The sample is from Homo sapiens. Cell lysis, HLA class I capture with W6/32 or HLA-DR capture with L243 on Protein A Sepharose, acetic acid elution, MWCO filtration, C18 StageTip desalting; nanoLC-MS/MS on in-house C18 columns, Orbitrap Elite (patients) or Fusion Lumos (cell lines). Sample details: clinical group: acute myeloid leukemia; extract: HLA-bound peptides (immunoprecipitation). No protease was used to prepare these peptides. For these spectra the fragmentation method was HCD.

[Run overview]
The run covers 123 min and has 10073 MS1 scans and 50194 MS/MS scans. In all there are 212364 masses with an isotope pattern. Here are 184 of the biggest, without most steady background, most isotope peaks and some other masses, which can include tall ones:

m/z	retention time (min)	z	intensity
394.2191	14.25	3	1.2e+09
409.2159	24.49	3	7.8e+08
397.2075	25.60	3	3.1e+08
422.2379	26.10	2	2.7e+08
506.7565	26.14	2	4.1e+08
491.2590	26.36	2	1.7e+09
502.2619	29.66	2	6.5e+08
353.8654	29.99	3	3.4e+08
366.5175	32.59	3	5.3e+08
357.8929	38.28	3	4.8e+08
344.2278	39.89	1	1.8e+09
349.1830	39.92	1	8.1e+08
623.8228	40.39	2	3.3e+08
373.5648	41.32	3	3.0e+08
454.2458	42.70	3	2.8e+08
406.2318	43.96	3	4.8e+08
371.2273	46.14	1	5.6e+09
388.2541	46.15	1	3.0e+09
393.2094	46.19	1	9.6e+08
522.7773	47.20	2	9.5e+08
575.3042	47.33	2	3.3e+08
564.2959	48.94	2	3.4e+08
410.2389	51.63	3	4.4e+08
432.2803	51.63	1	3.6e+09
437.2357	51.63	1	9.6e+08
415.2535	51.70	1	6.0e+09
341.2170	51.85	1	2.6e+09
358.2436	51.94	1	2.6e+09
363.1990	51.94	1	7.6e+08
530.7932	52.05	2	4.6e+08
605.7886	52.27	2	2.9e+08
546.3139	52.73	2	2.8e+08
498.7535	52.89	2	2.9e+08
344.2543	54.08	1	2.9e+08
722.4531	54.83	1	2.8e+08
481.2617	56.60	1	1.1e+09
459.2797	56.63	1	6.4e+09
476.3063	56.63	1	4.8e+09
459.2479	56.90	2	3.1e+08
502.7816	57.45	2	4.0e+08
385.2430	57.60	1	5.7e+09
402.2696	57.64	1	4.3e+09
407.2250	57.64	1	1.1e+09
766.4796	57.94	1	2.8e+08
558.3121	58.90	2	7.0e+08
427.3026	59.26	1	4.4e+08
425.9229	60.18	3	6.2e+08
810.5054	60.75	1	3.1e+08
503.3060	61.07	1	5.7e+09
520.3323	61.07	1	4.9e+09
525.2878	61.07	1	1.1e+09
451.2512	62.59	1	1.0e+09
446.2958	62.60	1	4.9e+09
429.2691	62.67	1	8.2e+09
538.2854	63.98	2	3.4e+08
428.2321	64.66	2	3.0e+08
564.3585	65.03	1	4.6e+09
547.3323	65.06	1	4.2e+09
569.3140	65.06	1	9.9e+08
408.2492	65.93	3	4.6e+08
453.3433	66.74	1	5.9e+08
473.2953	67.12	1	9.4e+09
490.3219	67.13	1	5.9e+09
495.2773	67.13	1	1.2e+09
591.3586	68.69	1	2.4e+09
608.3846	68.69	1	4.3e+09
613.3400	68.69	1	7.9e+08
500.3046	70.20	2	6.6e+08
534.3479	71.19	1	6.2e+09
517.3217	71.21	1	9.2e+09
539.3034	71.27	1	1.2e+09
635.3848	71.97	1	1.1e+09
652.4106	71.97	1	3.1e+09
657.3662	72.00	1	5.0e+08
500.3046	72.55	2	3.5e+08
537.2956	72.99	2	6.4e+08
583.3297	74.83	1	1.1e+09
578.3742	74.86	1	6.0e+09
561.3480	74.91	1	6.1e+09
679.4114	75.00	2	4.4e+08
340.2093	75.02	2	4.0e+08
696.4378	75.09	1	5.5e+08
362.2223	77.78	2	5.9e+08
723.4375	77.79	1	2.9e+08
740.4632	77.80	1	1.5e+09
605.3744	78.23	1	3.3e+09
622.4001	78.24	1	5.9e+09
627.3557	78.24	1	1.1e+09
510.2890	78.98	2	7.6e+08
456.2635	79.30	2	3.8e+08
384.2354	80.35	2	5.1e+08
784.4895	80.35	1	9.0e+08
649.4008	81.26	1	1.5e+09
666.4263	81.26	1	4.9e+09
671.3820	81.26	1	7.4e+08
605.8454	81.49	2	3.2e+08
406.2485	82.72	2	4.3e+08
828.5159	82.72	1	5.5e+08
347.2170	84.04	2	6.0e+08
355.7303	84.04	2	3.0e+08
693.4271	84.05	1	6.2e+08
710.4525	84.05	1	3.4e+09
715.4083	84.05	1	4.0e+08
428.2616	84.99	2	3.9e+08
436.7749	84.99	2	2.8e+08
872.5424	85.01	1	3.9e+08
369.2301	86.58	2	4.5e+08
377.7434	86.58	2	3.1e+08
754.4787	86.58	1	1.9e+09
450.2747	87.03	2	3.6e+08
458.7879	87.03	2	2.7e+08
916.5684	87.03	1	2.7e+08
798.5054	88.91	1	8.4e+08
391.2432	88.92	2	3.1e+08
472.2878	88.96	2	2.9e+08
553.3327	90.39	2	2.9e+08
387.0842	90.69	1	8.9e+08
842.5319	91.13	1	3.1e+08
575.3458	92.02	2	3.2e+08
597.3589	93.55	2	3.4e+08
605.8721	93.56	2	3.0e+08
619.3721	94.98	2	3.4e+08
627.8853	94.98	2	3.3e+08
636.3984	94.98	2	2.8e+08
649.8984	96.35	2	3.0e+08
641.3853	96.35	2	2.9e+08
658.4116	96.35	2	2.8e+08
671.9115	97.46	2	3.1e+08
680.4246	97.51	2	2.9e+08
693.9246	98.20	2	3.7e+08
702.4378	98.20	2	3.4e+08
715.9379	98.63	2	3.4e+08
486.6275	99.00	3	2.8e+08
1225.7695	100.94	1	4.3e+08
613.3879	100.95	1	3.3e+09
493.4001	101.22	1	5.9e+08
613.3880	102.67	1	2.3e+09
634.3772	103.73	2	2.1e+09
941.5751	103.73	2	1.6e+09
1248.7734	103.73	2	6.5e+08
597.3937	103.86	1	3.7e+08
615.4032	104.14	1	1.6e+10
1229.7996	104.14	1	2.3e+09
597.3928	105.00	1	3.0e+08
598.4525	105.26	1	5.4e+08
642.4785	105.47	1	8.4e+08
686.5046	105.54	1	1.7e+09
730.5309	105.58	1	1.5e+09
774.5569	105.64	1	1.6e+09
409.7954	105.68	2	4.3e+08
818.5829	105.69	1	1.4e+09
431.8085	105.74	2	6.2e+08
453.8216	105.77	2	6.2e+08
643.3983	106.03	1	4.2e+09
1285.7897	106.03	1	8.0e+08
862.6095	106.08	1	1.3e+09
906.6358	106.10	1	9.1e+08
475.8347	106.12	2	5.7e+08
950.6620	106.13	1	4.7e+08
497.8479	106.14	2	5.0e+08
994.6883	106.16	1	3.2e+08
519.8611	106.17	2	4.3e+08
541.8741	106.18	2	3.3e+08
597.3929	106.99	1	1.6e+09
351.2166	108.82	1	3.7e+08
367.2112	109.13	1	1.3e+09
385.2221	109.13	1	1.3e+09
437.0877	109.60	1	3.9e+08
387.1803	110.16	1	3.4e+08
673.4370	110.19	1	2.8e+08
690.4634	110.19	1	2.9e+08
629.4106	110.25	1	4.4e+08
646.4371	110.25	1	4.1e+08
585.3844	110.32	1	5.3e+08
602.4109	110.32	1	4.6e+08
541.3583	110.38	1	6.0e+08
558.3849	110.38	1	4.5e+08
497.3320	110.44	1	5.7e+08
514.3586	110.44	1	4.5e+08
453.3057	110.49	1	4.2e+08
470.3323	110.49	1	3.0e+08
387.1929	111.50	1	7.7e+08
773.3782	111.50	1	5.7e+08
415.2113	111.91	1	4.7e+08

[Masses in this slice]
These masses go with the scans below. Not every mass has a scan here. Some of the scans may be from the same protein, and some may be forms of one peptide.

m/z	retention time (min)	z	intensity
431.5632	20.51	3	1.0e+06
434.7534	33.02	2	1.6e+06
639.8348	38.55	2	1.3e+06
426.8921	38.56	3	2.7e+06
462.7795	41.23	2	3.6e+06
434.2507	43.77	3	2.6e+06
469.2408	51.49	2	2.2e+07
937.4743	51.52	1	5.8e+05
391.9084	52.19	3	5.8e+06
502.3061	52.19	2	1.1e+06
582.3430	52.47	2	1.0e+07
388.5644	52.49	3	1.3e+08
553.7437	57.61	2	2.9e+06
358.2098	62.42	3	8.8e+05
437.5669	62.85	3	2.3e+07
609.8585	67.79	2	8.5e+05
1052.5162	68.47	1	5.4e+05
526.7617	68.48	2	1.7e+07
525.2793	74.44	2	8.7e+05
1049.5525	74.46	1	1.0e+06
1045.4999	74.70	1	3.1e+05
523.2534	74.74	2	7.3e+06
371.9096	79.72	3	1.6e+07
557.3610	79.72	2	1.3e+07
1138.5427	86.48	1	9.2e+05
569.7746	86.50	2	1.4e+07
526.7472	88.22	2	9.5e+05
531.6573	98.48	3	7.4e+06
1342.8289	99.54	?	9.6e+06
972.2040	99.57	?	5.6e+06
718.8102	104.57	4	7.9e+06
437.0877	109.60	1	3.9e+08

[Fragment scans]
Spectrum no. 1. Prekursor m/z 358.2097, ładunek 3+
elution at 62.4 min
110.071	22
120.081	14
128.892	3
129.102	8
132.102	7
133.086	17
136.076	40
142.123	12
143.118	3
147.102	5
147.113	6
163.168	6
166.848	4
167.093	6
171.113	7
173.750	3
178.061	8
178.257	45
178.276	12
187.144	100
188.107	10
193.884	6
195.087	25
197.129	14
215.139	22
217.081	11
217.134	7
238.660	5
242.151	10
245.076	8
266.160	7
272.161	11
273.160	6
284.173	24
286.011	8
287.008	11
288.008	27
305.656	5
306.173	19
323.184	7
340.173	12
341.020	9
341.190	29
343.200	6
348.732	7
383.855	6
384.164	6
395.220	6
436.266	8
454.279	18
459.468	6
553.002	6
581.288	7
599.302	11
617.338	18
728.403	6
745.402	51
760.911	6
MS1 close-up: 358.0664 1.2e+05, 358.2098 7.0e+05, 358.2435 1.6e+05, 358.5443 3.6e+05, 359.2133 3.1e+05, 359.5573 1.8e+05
Peak labels: 110.071 = H immonium, 129.102 = y1-H2O, 136.076 = Y immonium, 143.118 = LG-CO internal, 147.113 = y1, 167.093 = GH-CO internal, 171.113 = LG internal, 187.144 = a2, 195.087 = GH internal, 197.129 = b2-H2O, 215.139 = b2, 242.151 = LGA internal, 272.161 = TLG internal, 284.173 = y2, 323.184 = y3-H2O, 343.200 = TLGA internal, 436.266 = y4-H2O, 454.279 = y4, 617.338 = y5, 745.402 = y7
Candidate: ITLGAYLGHK - high
From: Apoptosis regulator Bcl-2 (BCL2, P10415)

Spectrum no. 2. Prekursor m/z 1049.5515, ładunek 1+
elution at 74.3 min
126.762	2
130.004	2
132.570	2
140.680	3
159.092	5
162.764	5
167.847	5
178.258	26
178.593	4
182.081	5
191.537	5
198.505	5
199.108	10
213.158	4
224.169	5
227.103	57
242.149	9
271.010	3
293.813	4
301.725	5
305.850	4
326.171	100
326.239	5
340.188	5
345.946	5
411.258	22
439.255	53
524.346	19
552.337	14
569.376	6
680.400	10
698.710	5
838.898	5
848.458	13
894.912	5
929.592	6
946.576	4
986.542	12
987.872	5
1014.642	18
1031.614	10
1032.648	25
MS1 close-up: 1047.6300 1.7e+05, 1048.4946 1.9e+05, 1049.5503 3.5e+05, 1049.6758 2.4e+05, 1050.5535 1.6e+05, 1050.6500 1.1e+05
Peak labels: 182.081 = y1, 199.108 = a2, 213.158 = VL internal, 227.103 = b2, 242.149 = LQ internal, 326.171 = b3, 411.258 = a4, 439.255 = b4, 524.346 = a5, 552.337 = b5, 680.400 = b6
Candidate: PEVLLQSTY - high
From: Cyclin-dependent kinase 4 (CDK4, P11802)

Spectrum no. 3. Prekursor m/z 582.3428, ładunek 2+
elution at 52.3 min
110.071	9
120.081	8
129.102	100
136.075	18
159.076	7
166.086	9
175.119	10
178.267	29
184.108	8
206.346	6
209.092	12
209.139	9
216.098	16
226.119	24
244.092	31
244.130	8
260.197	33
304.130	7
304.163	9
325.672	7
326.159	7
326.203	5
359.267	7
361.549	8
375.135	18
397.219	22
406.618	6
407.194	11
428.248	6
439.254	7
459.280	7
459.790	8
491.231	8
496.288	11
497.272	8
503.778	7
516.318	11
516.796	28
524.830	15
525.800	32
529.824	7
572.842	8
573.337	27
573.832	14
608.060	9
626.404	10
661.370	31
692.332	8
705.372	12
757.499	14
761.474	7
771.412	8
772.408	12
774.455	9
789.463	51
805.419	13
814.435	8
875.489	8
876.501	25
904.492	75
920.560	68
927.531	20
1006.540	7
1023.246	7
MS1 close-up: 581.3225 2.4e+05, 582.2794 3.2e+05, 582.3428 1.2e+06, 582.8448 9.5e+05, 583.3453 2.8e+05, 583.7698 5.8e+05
Peak labels: 136.075 = Y immonium, 226.119 = b2-H2O, 244.130 = b2, 260.197 = y2, 359.267 = y3, 407.194 = b3, 516.318 = y8-NH3^2, 516.796 = b8^2, 524.830 = y8^2, 573.337 = precursor-H2O^2, 573.832 = precursor-NH3^2, 692.332 = b5, 757.499 = y6, 805.419 = b6, 876.501 = a7, 904.492 = b7, 920.560 = y7
Candidate: DKYERLVKL - high
From: Translin-associated protein X (TSNAX, Q99598)

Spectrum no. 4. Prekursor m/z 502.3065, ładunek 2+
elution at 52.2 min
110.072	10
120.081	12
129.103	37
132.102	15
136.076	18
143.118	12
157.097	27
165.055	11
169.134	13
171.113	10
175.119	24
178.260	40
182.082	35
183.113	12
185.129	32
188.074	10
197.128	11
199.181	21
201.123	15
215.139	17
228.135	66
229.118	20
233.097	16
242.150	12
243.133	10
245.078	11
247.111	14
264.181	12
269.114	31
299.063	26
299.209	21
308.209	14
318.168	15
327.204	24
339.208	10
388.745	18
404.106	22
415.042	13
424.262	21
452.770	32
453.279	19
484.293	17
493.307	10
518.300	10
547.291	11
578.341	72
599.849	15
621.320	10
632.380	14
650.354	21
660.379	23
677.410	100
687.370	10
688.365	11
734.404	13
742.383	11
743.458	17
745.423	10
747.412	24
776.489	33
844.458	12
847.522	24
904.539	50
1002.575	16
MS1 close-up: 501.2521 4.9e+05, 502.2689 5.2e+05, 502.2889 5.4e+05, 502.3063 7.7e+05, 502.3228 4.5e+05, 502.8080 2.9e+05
Peak labels: 120.081 = F immonium, 129.103 = a2, 143.118 = AV-CO internal, 157.097 = b2, 171.113 = AV internal, 175.119 = y1, 228.135 = b3, 299.209 = a4, 327.204 = b4, 339.208 = y5^2, 388.745 = y6^2, 424.262 = y7^2, 452.770 = y8^2, 493.307 = precursor-H2O^2, 578.341 = y4, 660.379 = y5-NH3, 677.410 = y5, 847.522 = y7, 904.539 = y8
Candidate: VGAVVFQKR - high
From: Vesicular integral-membrane protein VIP36 (LMAN2, Q12907)

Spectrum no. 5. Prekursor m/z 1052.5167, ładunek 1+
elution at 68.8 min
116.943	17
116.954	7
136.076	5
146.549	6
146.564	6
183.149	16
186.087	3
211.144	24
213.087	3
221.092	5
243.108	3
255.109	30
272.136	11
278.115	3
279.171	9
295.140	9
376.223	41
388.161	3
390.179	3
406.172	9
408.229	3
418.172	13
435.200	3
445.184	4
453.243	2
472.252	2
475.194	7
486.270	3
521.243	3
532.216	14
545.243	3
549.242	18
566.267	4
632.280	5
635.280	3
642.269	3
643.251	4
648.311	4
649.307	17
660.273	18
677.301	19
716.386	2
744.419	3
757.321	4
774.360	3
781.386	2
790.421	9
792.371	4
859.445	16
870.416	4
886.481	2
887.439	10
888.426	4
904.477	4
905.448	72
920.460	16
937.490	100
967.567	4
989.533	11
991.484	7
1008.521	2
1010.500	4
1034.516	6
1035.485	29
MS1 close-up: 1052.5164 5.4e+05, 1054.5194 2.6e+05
Peak labels: 136.076 = Y immonium, 183.149 = PL-CO internal, 186.087 = GQ internal, 211.144 = PL internal, 221.092 = YG internal, 243.108 = GGQ internal, 272.136 = b2, 278.115 = YGG internal, 279.171 = y2, 376.223 = y3, 406.172 = YGGQ internal, 435.200 = b3, 475.194 = b4-NH3, 486.270 = y4-H2O, 532.216 = b5-NH3, 549.242 = b5, 649.307 = a6, 660.273 = b6-NH3, 677.301 = b6, 757.321 = b7-NH3, 774.360 = b7, 781.386 = y7, 859.445 = a8, 870.416 = b8-NH3, 887.439 = b8, 920.460 = y8-NH3, 937.490 = y8, 1034.516 = precursor-H2O, 1035.485 = precursor-NH3
Candidate: DRYGGQPLF - high
From: Heterogeneous nuclear ribonucleoprotein U-like protein 2 (HNRNPUL2, Q1KMD3)

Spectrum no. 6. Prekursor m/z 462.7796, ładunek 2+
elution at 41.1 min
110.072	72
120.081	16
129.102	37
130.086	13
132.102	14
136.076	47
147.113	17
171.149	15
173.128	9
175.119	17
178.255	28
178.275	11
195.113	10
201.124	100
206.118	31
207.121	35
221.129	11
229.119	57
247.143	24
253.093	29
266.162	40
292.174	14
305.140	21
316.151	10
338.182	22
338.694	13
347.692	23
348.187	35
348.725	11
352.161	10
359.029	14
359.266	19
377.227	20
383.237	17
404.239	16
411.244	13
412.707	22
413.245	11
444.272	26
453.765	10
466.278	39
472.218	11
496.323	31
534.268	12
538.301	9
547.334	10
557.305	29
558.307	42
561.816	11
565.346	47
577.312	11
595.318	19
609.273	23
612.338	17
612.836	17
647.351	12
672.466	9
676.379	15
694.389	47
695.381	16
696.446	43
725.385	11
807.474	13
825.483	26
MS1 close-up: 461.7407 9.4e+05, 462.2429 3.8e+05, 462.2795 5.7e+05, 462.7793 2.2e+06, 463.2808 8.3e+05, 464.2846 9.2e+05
Peak labels: 110.072 = H immonium, 132.102 = y1, 201.124 = a2, 229.119 = b2, 316.151 = b3, 338.182 = SLH internal, 338.694 = b6-H2O^2, 348.725 = y6^2, 359.266 = y3, 404.239 = y7-H2O^2, 413.245 = y7^2, 466.278 = SLHK internal, 496.323 = y4, 676.379 = b6-H2O, 694.389 = b6, 696.446 = y6, 807.474 = y7-H2O, 825.483 = y7
Candidate: VESLHKVL - high
From: Nucleoporin p54 (NUP54, Q7Z3B4)

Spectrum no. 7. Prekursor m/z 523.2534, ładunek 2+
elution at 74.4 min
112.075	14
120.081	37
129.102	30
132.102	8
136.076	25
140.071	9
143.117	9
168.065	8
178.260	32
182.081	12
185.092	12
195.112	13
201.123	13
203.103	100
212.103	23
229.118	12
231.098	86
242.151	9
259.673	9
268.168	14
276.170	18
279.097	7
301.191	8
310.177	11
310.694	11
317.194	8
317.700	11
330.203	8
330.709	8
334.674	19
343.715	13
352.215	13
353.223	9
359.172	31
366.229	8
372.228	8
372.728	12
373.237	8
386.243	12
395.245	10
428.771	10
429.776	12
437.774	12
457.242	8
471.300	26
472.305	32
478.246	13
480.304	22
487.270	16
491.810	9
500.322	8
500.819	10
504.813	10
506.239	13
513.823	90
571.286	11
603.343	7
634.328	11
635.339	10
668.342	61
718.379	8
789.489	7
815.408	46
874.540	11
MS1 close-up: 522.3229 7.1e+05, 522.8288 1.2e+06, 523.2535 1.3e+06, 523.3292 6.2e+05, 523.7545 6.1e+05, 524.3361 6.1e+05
Peak labels: 120.081 = F immonium, 136.076 = Y immonium, 182.081 = y1, 203.103 = a2, 231.098 = b2, 310.177 = y2, 334.674 = y5^2, 359.172 = FPN internal, 457.242 = y3, 487.270 = PNFK internal, 506.239 = FPNF internal, 571.286 = y4, 668.342 = y5, 815.408 = y6
Candidate: TEFPNFKY - high
From: Replication protein A 70 kDa DNA-binding subunit (RPA1, P27694)

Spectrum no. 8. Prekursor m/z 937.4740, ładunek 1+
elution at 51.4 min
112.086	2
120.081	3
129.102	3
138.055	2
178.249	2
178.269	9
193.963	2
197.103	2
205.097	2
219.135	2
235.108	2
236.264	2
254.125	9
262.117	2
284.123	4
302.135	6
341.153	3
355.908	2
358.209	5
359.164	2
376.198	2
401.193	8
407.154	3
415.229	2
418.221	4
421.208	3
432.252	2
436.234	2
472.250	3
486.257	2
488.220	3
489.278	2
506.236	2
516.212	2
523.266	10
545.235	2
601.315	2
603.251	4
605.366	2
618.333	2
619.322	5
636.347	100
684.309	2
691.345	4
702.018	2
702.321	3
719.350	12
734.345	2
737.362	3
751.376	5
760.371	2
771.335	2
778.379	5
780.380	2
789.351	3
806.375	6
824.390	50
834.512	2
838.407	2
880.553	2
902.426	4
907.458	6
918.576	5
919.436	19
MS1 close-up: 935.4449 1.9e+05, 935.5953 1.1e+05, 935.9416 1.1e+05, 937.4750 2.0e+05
Peak labels: 112.086 = R-NH3 immonium, 120.081 = F immonium, 205.097 = FG internal, 219.135 = y2, 262.117 = FGG internal, 302.135 = b3, 407.154 = SDFG internal, 415.229 = y4-NH3, 418.221 = FGGR internal, 432.252 = y4, 472.250 = y5-NH3, 488.220 = b5-H2O, 489.278 = y5, 545.235 = b6-H2O, 618.333 = y6-H2O, 619.322 = y6-NH3, 636.347 = y6, 702.321 = b7-NH3, 719.350 = b7, 734.345 = y7-NH3, 751.376 = y7, 789.351 = b8-NH3, 806.375 = b8, 838.407 = y8
Candidate: VSDFGGRSL - high
From: Replication protein A 70 kDa DNA-binding subunit (RPA1, P27694)

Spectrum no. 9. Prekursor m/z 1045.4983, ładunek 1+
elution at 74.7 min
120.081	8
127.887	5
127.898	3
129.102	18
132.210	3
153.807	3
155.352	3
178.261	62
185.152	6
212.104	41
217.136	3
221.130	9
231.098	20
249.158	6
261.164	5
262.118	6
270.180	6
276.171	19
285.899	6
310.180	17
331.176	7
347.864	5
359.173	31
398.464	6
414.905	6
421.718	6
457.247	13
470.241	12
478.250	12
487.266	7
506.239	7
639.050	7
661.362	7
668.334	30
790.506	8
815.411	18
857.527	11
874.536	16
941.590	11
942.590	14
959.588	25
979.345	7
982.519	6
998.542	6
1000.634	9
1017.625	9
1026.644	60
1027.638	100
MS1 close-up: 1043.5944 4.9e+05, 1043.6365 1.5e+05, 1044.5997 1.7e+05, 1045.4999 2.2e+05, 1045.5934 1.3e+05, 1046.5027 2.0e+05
The same neutral mass as scan 7, at another charge and at about the same time. The peaks in common include that scan's b2, y2, y3 and y6.
Peak labels: 120.081 = F immonium, 231.098 = b2, 310.180 = y2, 457.247 = y3, 815.411 = y6
Candidate: TEFPNFKY - high
From: Replication protein A 70 kDa DNA-binding subunit (RPA1, P27694)

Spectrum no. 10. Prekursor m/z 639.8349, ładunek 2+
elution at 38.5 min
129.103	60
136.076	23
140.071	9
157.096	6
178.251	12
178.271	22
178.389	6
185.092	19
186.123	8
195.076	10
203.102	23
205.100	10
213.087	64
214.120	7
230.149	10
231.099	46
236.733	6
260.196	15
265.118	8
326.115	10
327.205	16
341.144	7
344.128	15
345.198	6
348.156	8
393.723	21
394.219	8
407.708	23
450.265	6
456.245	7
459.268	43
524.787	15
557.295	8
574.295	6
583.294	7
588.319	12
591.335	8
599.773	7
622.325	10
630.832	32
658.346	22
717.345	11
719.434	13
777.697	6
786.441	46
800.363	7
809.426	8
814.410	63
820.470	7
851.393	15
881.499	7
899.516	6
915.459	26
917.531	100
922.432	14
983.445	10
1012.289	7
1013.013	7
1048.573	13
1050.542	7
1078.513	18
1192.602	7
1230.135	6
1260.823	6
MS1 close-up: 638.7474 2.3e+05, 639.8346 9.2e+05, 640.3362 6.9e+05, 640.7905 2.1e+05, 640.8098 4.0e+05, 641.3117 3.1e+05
Peak labels: 203.102 = a2, 213.087 = b2-H2O, 231.099 = b2, 260.196 = y2, 327.205 = PTK internal, 344.128 = b3-H2O, 450.265 = y8-H2O^2, 456.245 = PTKE internal, 459.268 = y8^2, 524.787 = y9^2, 557.295 = PTKET internal, 574.295 = b10^2, 591.335 = y5, 630.832 = precursor-H2O^2, 719.434 = y6, 800.363 = b7-NH3, 820.470 = y7, 899.516 = y8-H2O, 917.531 = y8, 1048.573 = y9
Candidate: ETMPTKETTKL - high
From: Mitotic checkpoint serine/threonine-protein kinase BUB1 beta (BUB1B, O60566)

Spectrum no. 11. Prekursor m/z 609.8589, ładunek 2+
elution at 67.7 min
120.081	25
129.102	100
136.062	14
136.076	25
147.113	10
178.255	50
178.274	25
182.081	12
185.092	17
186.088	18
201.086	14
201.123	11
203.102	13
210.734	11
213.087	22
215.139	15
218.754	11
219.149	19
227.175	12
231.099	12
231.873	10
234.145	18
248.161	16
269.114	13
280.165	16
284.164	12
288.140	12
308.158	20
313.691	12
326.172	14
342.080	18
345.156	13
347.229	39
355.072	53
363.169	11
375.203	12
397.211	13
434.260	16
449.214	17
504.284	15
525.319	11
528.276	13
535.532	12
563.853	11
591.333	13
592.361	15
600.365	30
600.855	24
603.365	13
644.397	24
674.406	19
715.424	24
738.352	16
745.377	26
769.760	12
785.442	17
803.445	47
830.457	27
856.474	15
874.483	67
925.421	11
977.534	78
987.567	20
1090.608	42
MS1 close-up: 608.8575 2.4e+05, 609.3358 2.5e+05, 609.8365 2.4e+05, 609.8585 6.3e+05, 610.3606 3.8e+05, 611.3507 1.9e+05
Peak labels: 120.081 = F immonium, 129.102 = y1-H2O, 147.113 = y1, 234.145 = y2, 347.229 = y3, 397.211 = DAPL internal, 434.260 = y4, 504.284 = b4, 600.855 = precursor-H2O^2, 644.397 = y6, 715.424 = y7, 785.442 = b7, 830.457 = y8, 977.534 = y9, 1090.608 = y10
Candidate: KLFDAPLSISK - high
From: WAS protein family homolog 2 (WASH2P, Q6VEQ5) (or a close relative)

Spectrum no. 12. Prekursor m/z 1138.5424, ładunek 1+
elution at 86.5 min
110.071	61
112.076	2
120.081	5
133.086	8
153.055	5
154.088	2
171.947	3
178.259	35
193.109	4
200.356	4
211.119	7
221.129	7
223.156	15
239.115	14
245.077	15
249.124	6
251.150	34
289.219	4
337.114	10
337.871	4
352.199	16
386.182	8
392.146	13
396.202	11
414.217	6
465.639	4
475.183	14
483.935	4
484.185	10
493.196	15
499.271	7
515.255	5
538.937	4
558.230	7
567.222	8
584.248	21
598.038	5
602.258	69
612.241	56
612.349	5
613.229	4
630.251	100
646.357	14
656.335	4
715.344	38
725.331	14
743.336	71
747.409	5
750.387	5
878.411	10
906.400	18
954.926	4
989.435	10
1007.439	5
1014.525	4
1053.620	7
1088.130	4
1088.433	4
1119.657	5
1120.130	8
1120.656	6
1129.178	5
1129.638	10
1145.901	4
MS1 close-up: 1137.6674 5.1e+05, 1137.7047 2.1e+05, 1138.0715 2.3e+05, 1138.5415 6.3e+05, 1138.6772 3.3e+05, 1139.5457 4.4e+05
Peak labels: 110.071 = H immonium, 120.081 = F immonium, 211.119 = TH-CO internal, 221.129 = FT-CO internal, 223.156 = HL-CO internal, 239.115 = TH internal, 245.077 = b2, 249.124 = FT internal, 251.150 = HL internal, 352.199 = THL internal, 386.182 = FTH internal, 392.146 = b3, 414.217 = HLY internal, 475.183 = b4-H2O, 493.196 = b4, 499.271 = FTHL internal, 602.258 = a5, 612.241 = b5-H2O, 630.251 = b5, 646.357 = y5, 715.344 = a6, 725.331 = b6-H2O, 743.336 = b6, 747.409 = y6, 878.411 = a7, 906.400 = b7, 989.435 = b8-H2O, 1007.439 = b8
Candidate: DEFTHLYTL - high
From: Calreticulin (CALR, P27797)

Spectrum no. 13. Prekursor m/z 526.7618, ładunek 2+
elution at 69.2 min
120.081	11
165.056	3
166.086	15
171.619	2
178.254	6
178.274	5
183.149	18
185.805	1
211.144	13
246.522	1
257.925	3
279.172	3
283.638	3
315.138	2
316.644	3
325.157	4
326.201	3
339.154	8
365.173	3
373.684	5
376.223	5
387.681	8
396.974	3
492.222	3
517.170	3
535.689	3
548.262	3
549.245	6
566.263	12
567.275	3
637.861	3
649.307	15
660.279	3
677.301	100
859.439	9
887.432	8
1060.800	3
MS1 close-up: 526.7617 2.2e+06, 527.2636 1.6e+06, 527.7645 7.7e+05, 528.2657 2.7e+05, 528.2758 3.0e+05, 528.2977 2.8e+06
Same neutral mass as scan 5, at another charge and at about the same time. Shared peaks include scan 5's b5, b6, b8, y2 and y3.
Peak labels: 120.081 = F immonium, 166.086 = y1, 183.149 = PL-CO internal, 211.144 = PL internal, 279.172 = y2, 339.154 = b6^2, 376.223 = y3, 387.681 = b7^2, 492.222 = b4, 549.245 = b5, 649.307 = a6, 660.279 = b6-NH3, 677.301 = b6, 859.439 = a8, 887.432 = b8
Candidate: DRYGGQPLF - high
From: Heterogeneous nuclear ribonucleoprotein U-like protein 2 (HNRNPUL2, Q1KMD3)

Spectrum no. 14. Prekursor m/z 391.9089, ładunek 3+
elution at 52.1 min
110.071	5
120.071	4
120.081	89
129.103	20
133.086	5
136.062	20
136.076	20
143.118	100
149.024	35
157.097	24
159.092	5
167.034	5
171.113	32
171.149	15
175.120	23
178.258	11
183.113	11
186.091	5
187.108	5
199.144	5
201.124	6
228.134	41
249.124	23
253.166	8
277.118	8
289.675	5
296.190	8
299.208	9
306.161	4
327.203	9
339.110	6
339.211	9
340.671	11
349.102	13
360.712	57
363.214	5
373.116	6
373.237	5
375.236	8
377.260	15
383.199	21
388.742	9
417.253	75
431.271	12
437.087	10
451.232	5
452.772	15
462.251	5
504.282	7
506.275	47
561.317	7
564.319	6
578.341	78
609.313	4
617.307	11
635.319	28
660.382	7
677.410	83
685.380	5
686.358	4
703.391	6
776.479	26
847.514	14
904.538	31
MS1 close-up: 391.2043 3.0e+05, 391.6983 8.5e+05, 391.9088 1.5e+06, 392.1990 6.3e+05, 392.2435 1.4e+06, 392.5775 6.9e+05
Compared with scan 4, the neutral mass is about 170.11 Da heavier. Shared peaks include that scan's y1, y4, y5, y5^2, y6^2, y7, y8 and y8^2. Shifted by that mass: that scan's b2 to 327.203 (b4 here).
Peak labels: 120.081 = F immonium, 129.103 = VG-CO internal, 143.118 = a2, 157.097 = VG internal, 171.113 = b2, 171.149 = VV-CO internal, 175.120 = y1, 199.144 = VV internal, 228.134 = VGA internal, 289.675 = y4^2, 299.208 = a4, 327.203 = b4, 339.211 = y5^2, 388.742 = y6^2, 417.253 = AVVF internal, 431.271 = y3, 452.772 = y8^2, 561.317 = y4-NH3, 578.341 = y4, 660.382 = y5-NH3, 677.410 = y5, 776.479 = y6, 847.514 = y7, 904.538 = y8
Candidate: AVVGAVVFQKR - high
From: Vesicular integral-membrane protein VIP36 (LMAN2, Q12907)

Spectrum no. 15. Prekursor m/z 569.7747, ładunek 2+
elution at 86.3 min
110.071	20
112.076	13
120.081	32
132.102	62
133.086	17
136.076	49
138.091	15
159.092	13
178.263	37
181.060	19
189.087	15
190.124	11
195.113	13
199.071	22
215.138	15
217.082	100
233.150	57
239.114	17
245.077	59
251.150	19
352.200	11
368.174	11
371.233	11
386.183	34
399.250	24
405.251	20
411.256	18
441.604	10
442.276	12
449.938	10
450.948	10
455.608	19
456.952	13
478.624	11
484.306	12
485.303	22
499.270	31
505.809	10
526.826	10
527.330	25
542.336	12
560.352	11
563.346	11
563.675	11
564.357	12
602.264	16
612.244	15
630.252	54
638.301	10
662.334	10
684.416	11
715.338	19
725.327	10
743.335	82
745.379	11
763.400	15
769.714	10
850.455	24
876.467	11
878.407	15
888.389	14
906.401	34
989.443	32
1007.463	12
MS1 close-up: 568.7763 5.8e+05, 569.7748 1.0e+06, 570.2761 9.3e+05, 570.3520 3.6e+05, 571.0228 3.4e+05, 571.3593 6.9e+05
The same neutral mass as scan 12, at another charge and at about the same time. Shared peaks include that scan's b2, b5, b6 and b7.
Peak labels: 110.071 = H immonium, 120.081 = F immonium, 132.102 = y1, 136.076 = Y immonium, 215.138 = y2-H2O, 217.082 = a2, 233.150 = y2, 239.114 = TH internal, 245.077 = b2, 251.150 = HL internal, 352.200 = THL internal, 368.174 = FTH-H2O internal, 386.183 = FTH internal, 499.270 = FTHL internal, 612.244 = b5-H2O, 630.252 = b5, 715.338 = a6, 725.327 = b6-H2O, 743.335 = b6, 876.467 = y7-H2O, 878.407 = a7, 888.389 = b7-H2O, 906.401 = b7, 989.443 = b8-H2O
Candidate: DEFTHLYTL - high
From: Calreticulin (CALR, P27797)

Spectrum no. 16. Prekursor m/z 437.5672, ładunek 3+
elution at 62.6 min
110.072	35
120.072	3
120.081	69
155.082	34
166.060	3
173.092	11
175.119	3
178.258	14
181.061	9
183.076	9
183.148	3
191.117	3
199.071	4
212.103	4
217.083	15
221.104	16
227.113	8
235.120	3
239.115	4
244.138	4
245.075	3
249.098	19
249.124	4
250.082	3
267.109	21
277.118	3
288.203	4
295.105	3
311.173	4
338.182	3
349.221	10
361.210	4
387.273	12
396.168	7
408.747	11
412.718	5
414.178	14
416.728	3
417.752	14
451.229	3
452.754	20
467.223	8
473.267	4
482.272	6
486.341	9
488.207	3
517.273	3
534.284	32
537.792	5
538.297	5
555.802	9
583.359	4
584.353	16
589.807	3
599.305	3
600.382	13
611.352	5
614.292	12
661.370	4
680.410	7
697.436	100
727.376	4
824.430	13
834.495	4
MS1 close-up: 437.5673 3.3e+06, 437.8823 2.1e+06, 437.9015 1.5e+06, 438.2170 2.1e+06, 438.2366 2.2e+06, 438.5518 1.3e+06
Peak labels: 110.072 = H immonium, 120.081 = F immonium, 173.092 = a2, 183.076 = b2-H2O, 212.103 = PN internal, 235.120 = HP internal, 239.115 = EH-CO internal, 249.098 = EH-H2O internal, 249.124 = FE-CO internal, 267.109 = EH internal, 277.118 = FE internal, 288.203 = y2, 311.173 = PNV internal, 349.221 = y6^2, 387.273 = y3, 396.168 = FEH-H2O internal, 414.178 = FEH internal, 417.752 = y7^2, 473.267 = y8-H2O^2, 482.272 = y8^2, 486.341 = y4, 555.802 = y9^2, 583.359 = y5-NH3, 600.382 = y5, 680.410 = y6-NH3, 697.436 = y6, 834.495 = y7
Candidate: EAFEHPNVVRL - high
From: Cyclin-dependent kinase 4 (CDK4, P11802)
Another precursor seems to contribute: DESRPLFERY (3+), giving 245.075 = b2, 338.182 = y2, 467.223 = y3, 488.207 = b4, 614.292 = y4, 727.376 = y5, 824.430 = y6

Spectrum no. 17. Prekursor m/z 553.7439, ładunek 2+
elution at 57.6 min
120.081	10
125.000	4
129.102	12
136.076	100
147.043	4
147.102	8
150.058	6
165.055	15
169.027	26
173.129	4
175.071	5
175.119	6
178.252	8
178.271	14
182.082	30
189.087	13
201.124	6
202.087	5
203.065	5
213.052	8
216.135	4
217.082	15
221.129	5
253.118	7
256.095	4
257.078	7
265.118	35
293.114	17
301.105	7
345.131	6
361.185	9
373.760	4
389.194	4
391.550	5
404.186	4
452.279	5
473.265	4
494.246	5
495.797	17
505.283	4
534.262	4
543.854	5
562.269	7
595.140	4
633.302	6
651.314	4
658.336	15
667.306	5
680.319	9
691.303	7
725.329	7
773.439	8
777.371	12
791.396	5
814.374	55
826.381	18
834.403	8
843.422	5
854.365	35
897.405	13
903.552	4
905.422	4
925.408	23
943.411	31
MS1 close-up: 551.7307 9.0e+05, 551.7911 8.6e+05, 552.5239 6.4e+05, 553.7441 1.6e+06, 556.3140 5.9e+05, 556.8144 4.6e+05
Peak labels: 120.081 = F immonium, 136.076 = Y immonium, 182.082 = y1, 253.118 = y2, 265.118 = a2, 293.114 = b2, 667.306 = y5, 725.329 = b5, 814.374 = y6, 854.365 = b6, 897.405 = a7, 925.408 = b7, 943.411 = y7
Candidate: YEFREEAY - high
From: Heterogeneous nuclear ribonucleoprotein U-like protein 2 (HNRNPUL2, Q1KMD3)

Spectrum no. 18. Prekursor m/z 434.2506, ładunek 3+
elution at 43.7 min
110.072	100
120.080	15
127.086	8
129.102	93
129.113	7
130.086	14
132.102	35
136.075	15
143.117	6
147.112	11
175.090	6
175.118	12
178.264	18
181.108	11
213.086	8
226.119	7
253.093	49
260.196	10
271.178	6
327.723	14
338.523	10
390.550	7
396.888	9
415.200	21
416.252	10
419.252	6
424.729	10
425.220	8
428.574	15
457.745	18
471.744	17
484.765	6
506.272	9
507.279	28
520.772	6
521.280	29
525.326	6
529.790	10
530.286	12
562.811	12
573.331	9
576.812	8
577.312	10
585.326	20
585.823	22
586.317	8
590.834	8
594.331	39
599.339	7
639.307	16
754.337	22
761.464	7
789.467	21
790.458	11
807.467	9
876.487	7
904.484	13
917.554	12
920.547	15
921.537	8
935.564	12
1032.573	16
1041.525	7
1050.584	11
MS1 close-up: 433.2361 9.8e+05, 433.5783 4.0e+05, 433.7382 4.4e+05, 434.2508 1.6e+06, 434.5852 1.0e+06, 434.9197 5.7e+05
Compared with scan 3, the neutral mass is about 137.06 Da heavier. Recurring here: scan 3's y2 and y7. Shifted by that mass, divided by the ion's charge: scan 3's b8^2 to 585.326 (b9^2 here).
Peak labels: 110.072 = H immonium, 129.113 = R immonium, 132.102 = y1, 136.075 = Y immonium, 253.093 = b2, 260.196 = y2, 415.200 = b6^2, 428.574 = precursor-NH3^3, 471.744 = b7^2, 521.280 = b8^2, 573.331 = y9-H2O^2, 576.812 = b9-NH3^2, 577.312 = KYER internal, 585.326 = b9^2, 585.823 = b9^2 iso1, 920.547 = y7
Candidate: HDKYERLVKL - high
From: Translin-associated protein X (TSNAX, Q99598)

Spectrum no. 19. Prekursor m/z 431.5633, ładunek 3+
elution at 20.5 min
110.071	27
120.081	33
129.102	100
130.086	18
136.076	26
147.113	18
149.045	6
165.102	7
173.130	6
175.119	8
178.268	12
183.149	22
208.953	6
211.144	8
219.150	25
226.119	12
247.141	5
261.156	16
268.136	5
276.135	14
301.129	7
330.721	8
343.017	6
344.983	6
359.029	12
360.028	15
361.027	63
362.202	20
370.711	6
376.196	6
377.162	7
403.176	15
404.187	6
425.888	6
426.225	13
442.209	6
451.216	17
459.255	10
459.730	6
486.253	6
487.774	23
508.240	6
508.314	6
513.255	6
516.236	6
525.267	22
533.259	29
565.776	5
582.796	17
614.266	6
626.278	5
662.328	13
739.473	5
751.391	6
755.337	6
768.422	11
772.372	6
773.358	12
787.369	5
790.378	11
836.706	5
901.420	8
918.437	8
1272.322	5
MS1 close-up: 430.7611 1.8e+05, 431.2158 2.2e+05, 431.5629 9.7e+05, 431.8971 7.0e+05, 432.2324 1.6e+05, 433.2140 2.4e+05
Peak labels: 110.071 = H immonium, 120.081 = F immonium, 129.102 = y1-H2O, 130.086 = y1-NH3, 136.076 = Y immonium, 147.113 = y1, 211.144 = b2-NH3, 261.156 = y2, 276.135 = FQ internal, 301.129 = HY internal, 362.202 = y3, 376.196 = b6-NH3^2, 425.888 = precursor-NH3^3, 451.216 = y7-NH3^2, 459.730 = y7^2, 508.240 = y4-NH3, 525.267 = y4, 533.259 = y8^2, 582.796 = y9^2, 662.328 = y5, 751.391 = b6-NH3, 768.422 = b6, 772.372 = y6-H2O, 773.358 = y6-NH3, 790.378 = y6, 901.420 = y7-NH3, 918.437 = y7
Candidate: KVFQQHYTNK - high
From: Mitotic checkpoint serine/threonine-protein kinase BUB1 (BUB1, O43683)

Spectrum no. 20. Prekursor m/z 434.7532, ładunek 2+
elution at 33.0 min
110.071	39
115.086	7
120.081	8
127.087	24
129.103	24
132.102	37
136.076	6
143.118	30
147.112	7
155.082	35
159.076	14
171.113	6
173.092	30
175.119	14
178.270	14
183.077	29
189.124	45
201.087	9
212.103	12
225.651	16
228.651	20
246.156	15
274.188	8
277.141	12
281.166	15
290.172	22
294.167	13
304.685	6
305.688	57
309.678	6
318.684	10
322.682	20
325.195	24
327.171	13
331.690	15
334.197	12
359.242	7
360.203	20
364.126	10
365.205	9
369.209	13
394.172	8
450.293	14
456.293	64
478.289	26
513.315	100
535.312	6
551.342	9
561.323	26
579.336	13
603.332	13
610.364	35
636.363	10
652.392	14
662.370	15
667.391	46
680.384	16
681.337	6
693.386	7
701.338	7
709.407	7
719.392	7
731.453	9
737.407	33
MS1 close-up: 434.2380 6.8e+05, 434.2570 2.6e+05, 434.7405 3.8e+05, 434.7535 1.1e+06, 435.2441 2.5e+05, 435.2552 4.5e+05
Peak labels: 110.071 = H immonium, 132.102 = y1, 171.113 = y2-H2O, 189.124 = y2, 277.141 = b2-NH3, 281.166 = b5-H2O^2, 290.172 = y3, 294.167 = b2, 331.690 = b6-H2O^2, 360.203 = b7-H2O^2, 365.205 = b3, 369.209 = b7^2, 450.293 = a4, 478.289 = b4, 551.342 = a5, 561.323 = b5-H2O, 579.336 = b5, 652.392 = a6, 662.370 = b6-H2O, 680.384 = b6, 709.407 = a7, 719.392 = b7-H2O, 737.407 = b7
Candidate: HRAITTGL - high
From: Translin-associated protein X (TSNAX, Q99598)

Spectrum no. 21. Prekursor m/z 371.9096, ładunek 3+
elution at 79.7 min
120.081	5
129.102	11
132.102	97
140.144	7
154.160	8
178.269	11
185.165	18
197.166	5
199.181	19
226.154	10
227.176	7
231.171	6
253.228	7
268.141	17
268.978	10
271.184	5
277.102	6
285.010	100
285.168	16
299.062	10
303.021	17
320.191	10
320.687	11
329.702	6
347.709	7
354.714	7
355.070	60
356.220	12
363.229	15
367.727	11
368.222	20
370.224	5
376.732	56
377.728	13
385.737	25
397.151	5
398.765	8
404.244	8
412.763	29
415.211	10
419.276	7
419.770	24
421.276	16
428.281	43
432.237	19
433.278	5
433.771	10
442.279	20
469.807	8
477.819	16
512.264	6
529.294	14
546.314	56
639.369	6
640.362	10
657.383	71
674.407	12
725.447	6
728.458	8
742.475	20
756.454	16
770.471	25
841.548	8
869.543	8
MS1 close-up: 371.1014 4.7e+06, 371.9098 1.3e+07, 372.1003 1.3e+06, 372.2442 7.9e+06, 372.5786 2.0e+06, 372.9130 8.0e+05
Peak labels: 120.081 = F immonium, 132.102 = y1, 231.171 = y2, 268.141 = b2-NH3, 285.168 = b2, 320.191 = b5-H2O^2, 320.687 = b5-NH3^2, 376.732 = b6-H2O^2, 385.737 = b6^2, 404.244 = a3, 415.211 = b3-NH3, 432.237 = b3, 433.278 = b7-H2O^2, 433.771 = b7-NH3^2, 442.279 = b7^2, 512.264 = b4-NH3, 529.294 = b4, 639.369 = b5-H2O, 640.362 = b5-NH3, 657.383 = b5, 742.475 = a6, 770.471 = b6
Candidate: QRFPKILVL - high
From: Ubiquitin carboxyl-terminal hydrolase 2 (USP2, O75604)

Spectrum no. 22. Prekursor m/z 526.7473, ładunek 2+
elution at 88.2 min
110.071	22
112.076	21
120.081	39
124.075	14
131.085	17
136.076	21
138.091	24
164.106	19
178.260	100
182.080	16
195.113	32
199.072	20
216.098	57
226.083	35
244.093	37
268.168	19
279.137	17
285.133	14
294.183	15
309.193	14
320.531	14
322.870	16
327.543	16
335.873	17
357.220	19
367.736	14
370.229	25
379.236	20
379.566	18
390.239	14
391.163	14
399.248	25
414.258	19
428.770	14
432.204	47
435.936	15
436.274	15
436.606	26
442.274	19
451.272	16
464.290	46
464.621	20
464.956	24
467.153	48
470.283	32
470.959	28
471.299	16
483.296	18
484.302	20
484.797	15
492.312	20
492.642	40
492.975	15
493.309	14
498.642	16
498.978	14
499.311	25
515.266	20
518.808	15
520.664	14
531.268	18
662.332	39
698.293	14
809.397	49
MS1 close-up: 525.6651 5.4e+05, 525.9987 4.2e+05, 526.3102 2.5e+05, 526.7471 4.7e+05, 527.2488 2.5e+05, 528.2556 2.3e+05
Peak labels: 110.071 = H immonium, 120.081 = F immonium, 216.098 = a2, 226.083 = b2-H2O, 244.093 = b2, 279.137 = y2, 391.163 = b3, 432.204 = FFH internal, 515.266 = y4, 531.268 = FFHV internal, 662.332 = y5, 809.397 = y6
Candidate: NEFFHVM[Oxidation]L - fairly high
From: Mitotic checkpoint serine/threonine-protein kinase BUB1 (BUB1, O43683)

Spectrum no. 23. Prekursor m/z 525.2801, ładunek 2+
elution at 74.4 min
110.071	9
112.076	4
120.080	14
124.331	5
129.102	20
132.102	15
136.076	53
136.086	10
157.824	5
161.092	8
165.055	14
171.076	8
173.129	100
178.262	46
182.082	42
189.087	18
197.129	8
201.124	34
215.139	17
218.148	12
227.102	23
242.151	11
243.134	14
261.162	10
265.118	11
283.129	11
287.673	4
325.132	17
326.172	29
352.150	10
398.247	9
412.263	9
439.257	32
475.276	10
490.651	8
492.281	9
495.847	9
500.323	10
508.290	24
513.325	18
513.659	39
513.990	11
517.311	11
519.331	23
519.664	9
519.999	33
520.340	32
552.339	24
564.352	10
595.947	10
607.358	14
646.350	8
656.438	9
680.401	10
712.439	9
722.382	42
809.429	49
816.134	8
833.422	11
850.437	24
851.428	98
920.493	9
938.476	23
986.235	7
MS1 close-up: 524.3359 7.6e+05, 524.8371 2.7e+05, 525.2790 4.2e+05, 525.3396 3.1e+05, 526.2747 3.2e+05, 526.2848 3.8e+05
Same neutral mass as scan 2, at another charge and at about the same time. Recurring here: that scan's b2, b3, b4, b5, b6 and y1.
Peak labels: 136.076 = Y immonium, 182.082 = y1, 227.102 = b2, 265.118 = y2-H2O, 283.129 = y2, 326.172 = b3, 352.150 = y3-H2O, 439.257 = b4, 552.339 = b5, 680.401 = b6
Candidate: PEVLLQSTY - high
From: Cyclin-dependent kinase 4 (CDK4, P11802)

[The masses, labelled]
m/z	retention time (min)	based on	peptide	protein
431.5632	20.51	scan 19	KVFQQHYTNK	BUB1
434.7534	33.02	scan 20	HRAITTGL	TSNAX
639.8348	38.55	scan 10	ETMPTKETTKL	BUB1B
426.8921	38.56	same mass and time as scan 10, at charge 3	ETMPTKETTKL	BUB1B
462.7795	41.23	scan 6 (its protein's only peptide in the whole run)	VESLHKVL	NUP54 (rests on one peptide)
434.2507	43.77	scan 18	HDKYERLVKL	TSNAX
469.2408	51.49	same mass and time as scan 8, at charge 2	VSDFGGRSL	RPA1
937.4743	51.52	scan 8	VSDFGGRSL	RPA1
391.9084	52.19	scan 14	AVVGAVVFQKR	LMAN2
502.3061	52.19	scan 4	VGAVVFQKR	LMAN2
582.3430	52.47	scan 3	DKYERLVKL	TSNAX
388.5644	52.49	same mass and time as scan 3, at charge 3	DKYERLVKL	TSNAX
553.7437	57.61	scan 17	YEFREEAY	HNRNPUL2
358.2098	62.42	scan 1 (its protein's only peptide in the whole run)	ITLGAYLGHK	BCL2 (rests on one peptide)
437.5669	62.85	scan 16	EAFEHPNVVRL	CDK4
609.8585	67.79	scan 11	KLFDAPLSISK	WASH2P (or a close relative)
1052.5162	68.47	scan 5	DRYGGQPLF	HNRNPUL2
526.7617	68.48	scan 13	DRYGGQPLF	HNRNPUL2
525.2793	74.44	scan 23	PEVLLQSTY	CDK4
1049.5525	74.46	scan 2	PEVLLQSTY	CDK4
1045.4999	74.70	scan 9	TEFPNFKY	RPA1
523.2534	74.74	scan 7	TEFPNFKY	RPA1
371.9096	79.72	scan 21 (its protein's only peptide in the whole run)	QRFPKILVL	USP2 (rests on one peptide)
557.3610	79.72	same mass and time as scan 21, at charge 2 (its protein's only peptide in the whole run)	QRFPKILVL	USP2 (rests on one peptide)
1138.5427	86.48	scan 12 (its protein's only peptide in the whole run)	DEFTHLYTL	CALR (rests on one peptide)
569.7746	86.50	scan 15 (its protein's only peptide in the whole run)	DEFTHLYTL	CALR (rests on one peptide)
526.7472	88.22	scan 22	NEFFHVM[Oxidation]L	BUB1
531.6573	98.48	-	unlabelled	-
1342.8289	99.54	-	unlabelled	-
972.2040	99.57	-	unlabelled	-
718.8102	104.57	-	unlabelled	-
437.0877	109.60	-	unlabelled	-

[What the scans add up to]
- Scans 2, 16 and 23: 2 peptides of Cyclin-dependent kinase 4 (CDK4, P11802). These scans cover residues 64-74 and 183-191 of its 303 residues.
- Scans 3, 18 and 20: 3 peptides of Translin-associated protein X (TSNAX, Q99598). These scans cover residues 50-59 and 117-124 of its 290 residues.
- Scans 4 and 14: 2 peptides of Vesicular integral-membrane protein VIP36 (LMAN2, Q12907). These scans cover residues 338-348 of its 356 residues.
- Scans 5, 13 and 17: 2 peptides of Heterogeneous nuclear ribonucleoprotein U-like protein 2 (HNRNPUL2, Q1KMD3). These scans cover residues 215-222 and 262-270 of its 747 residues.
- Scans 7, 8 and 9: 2 peptides of Replication protein A 70 kDa DNA-binding subunit (RPA1, P27694). These scans cover residues 383-391 and 505-512 of its 616 residues.
- Scans 19 and 22: 2 peptides of Mitotic checkpoint serine/threonine-protein kinase BUB1 (BUB1, O43683). These scans cover residues 1029-1036 and 1056-1065 of its 1085 residues.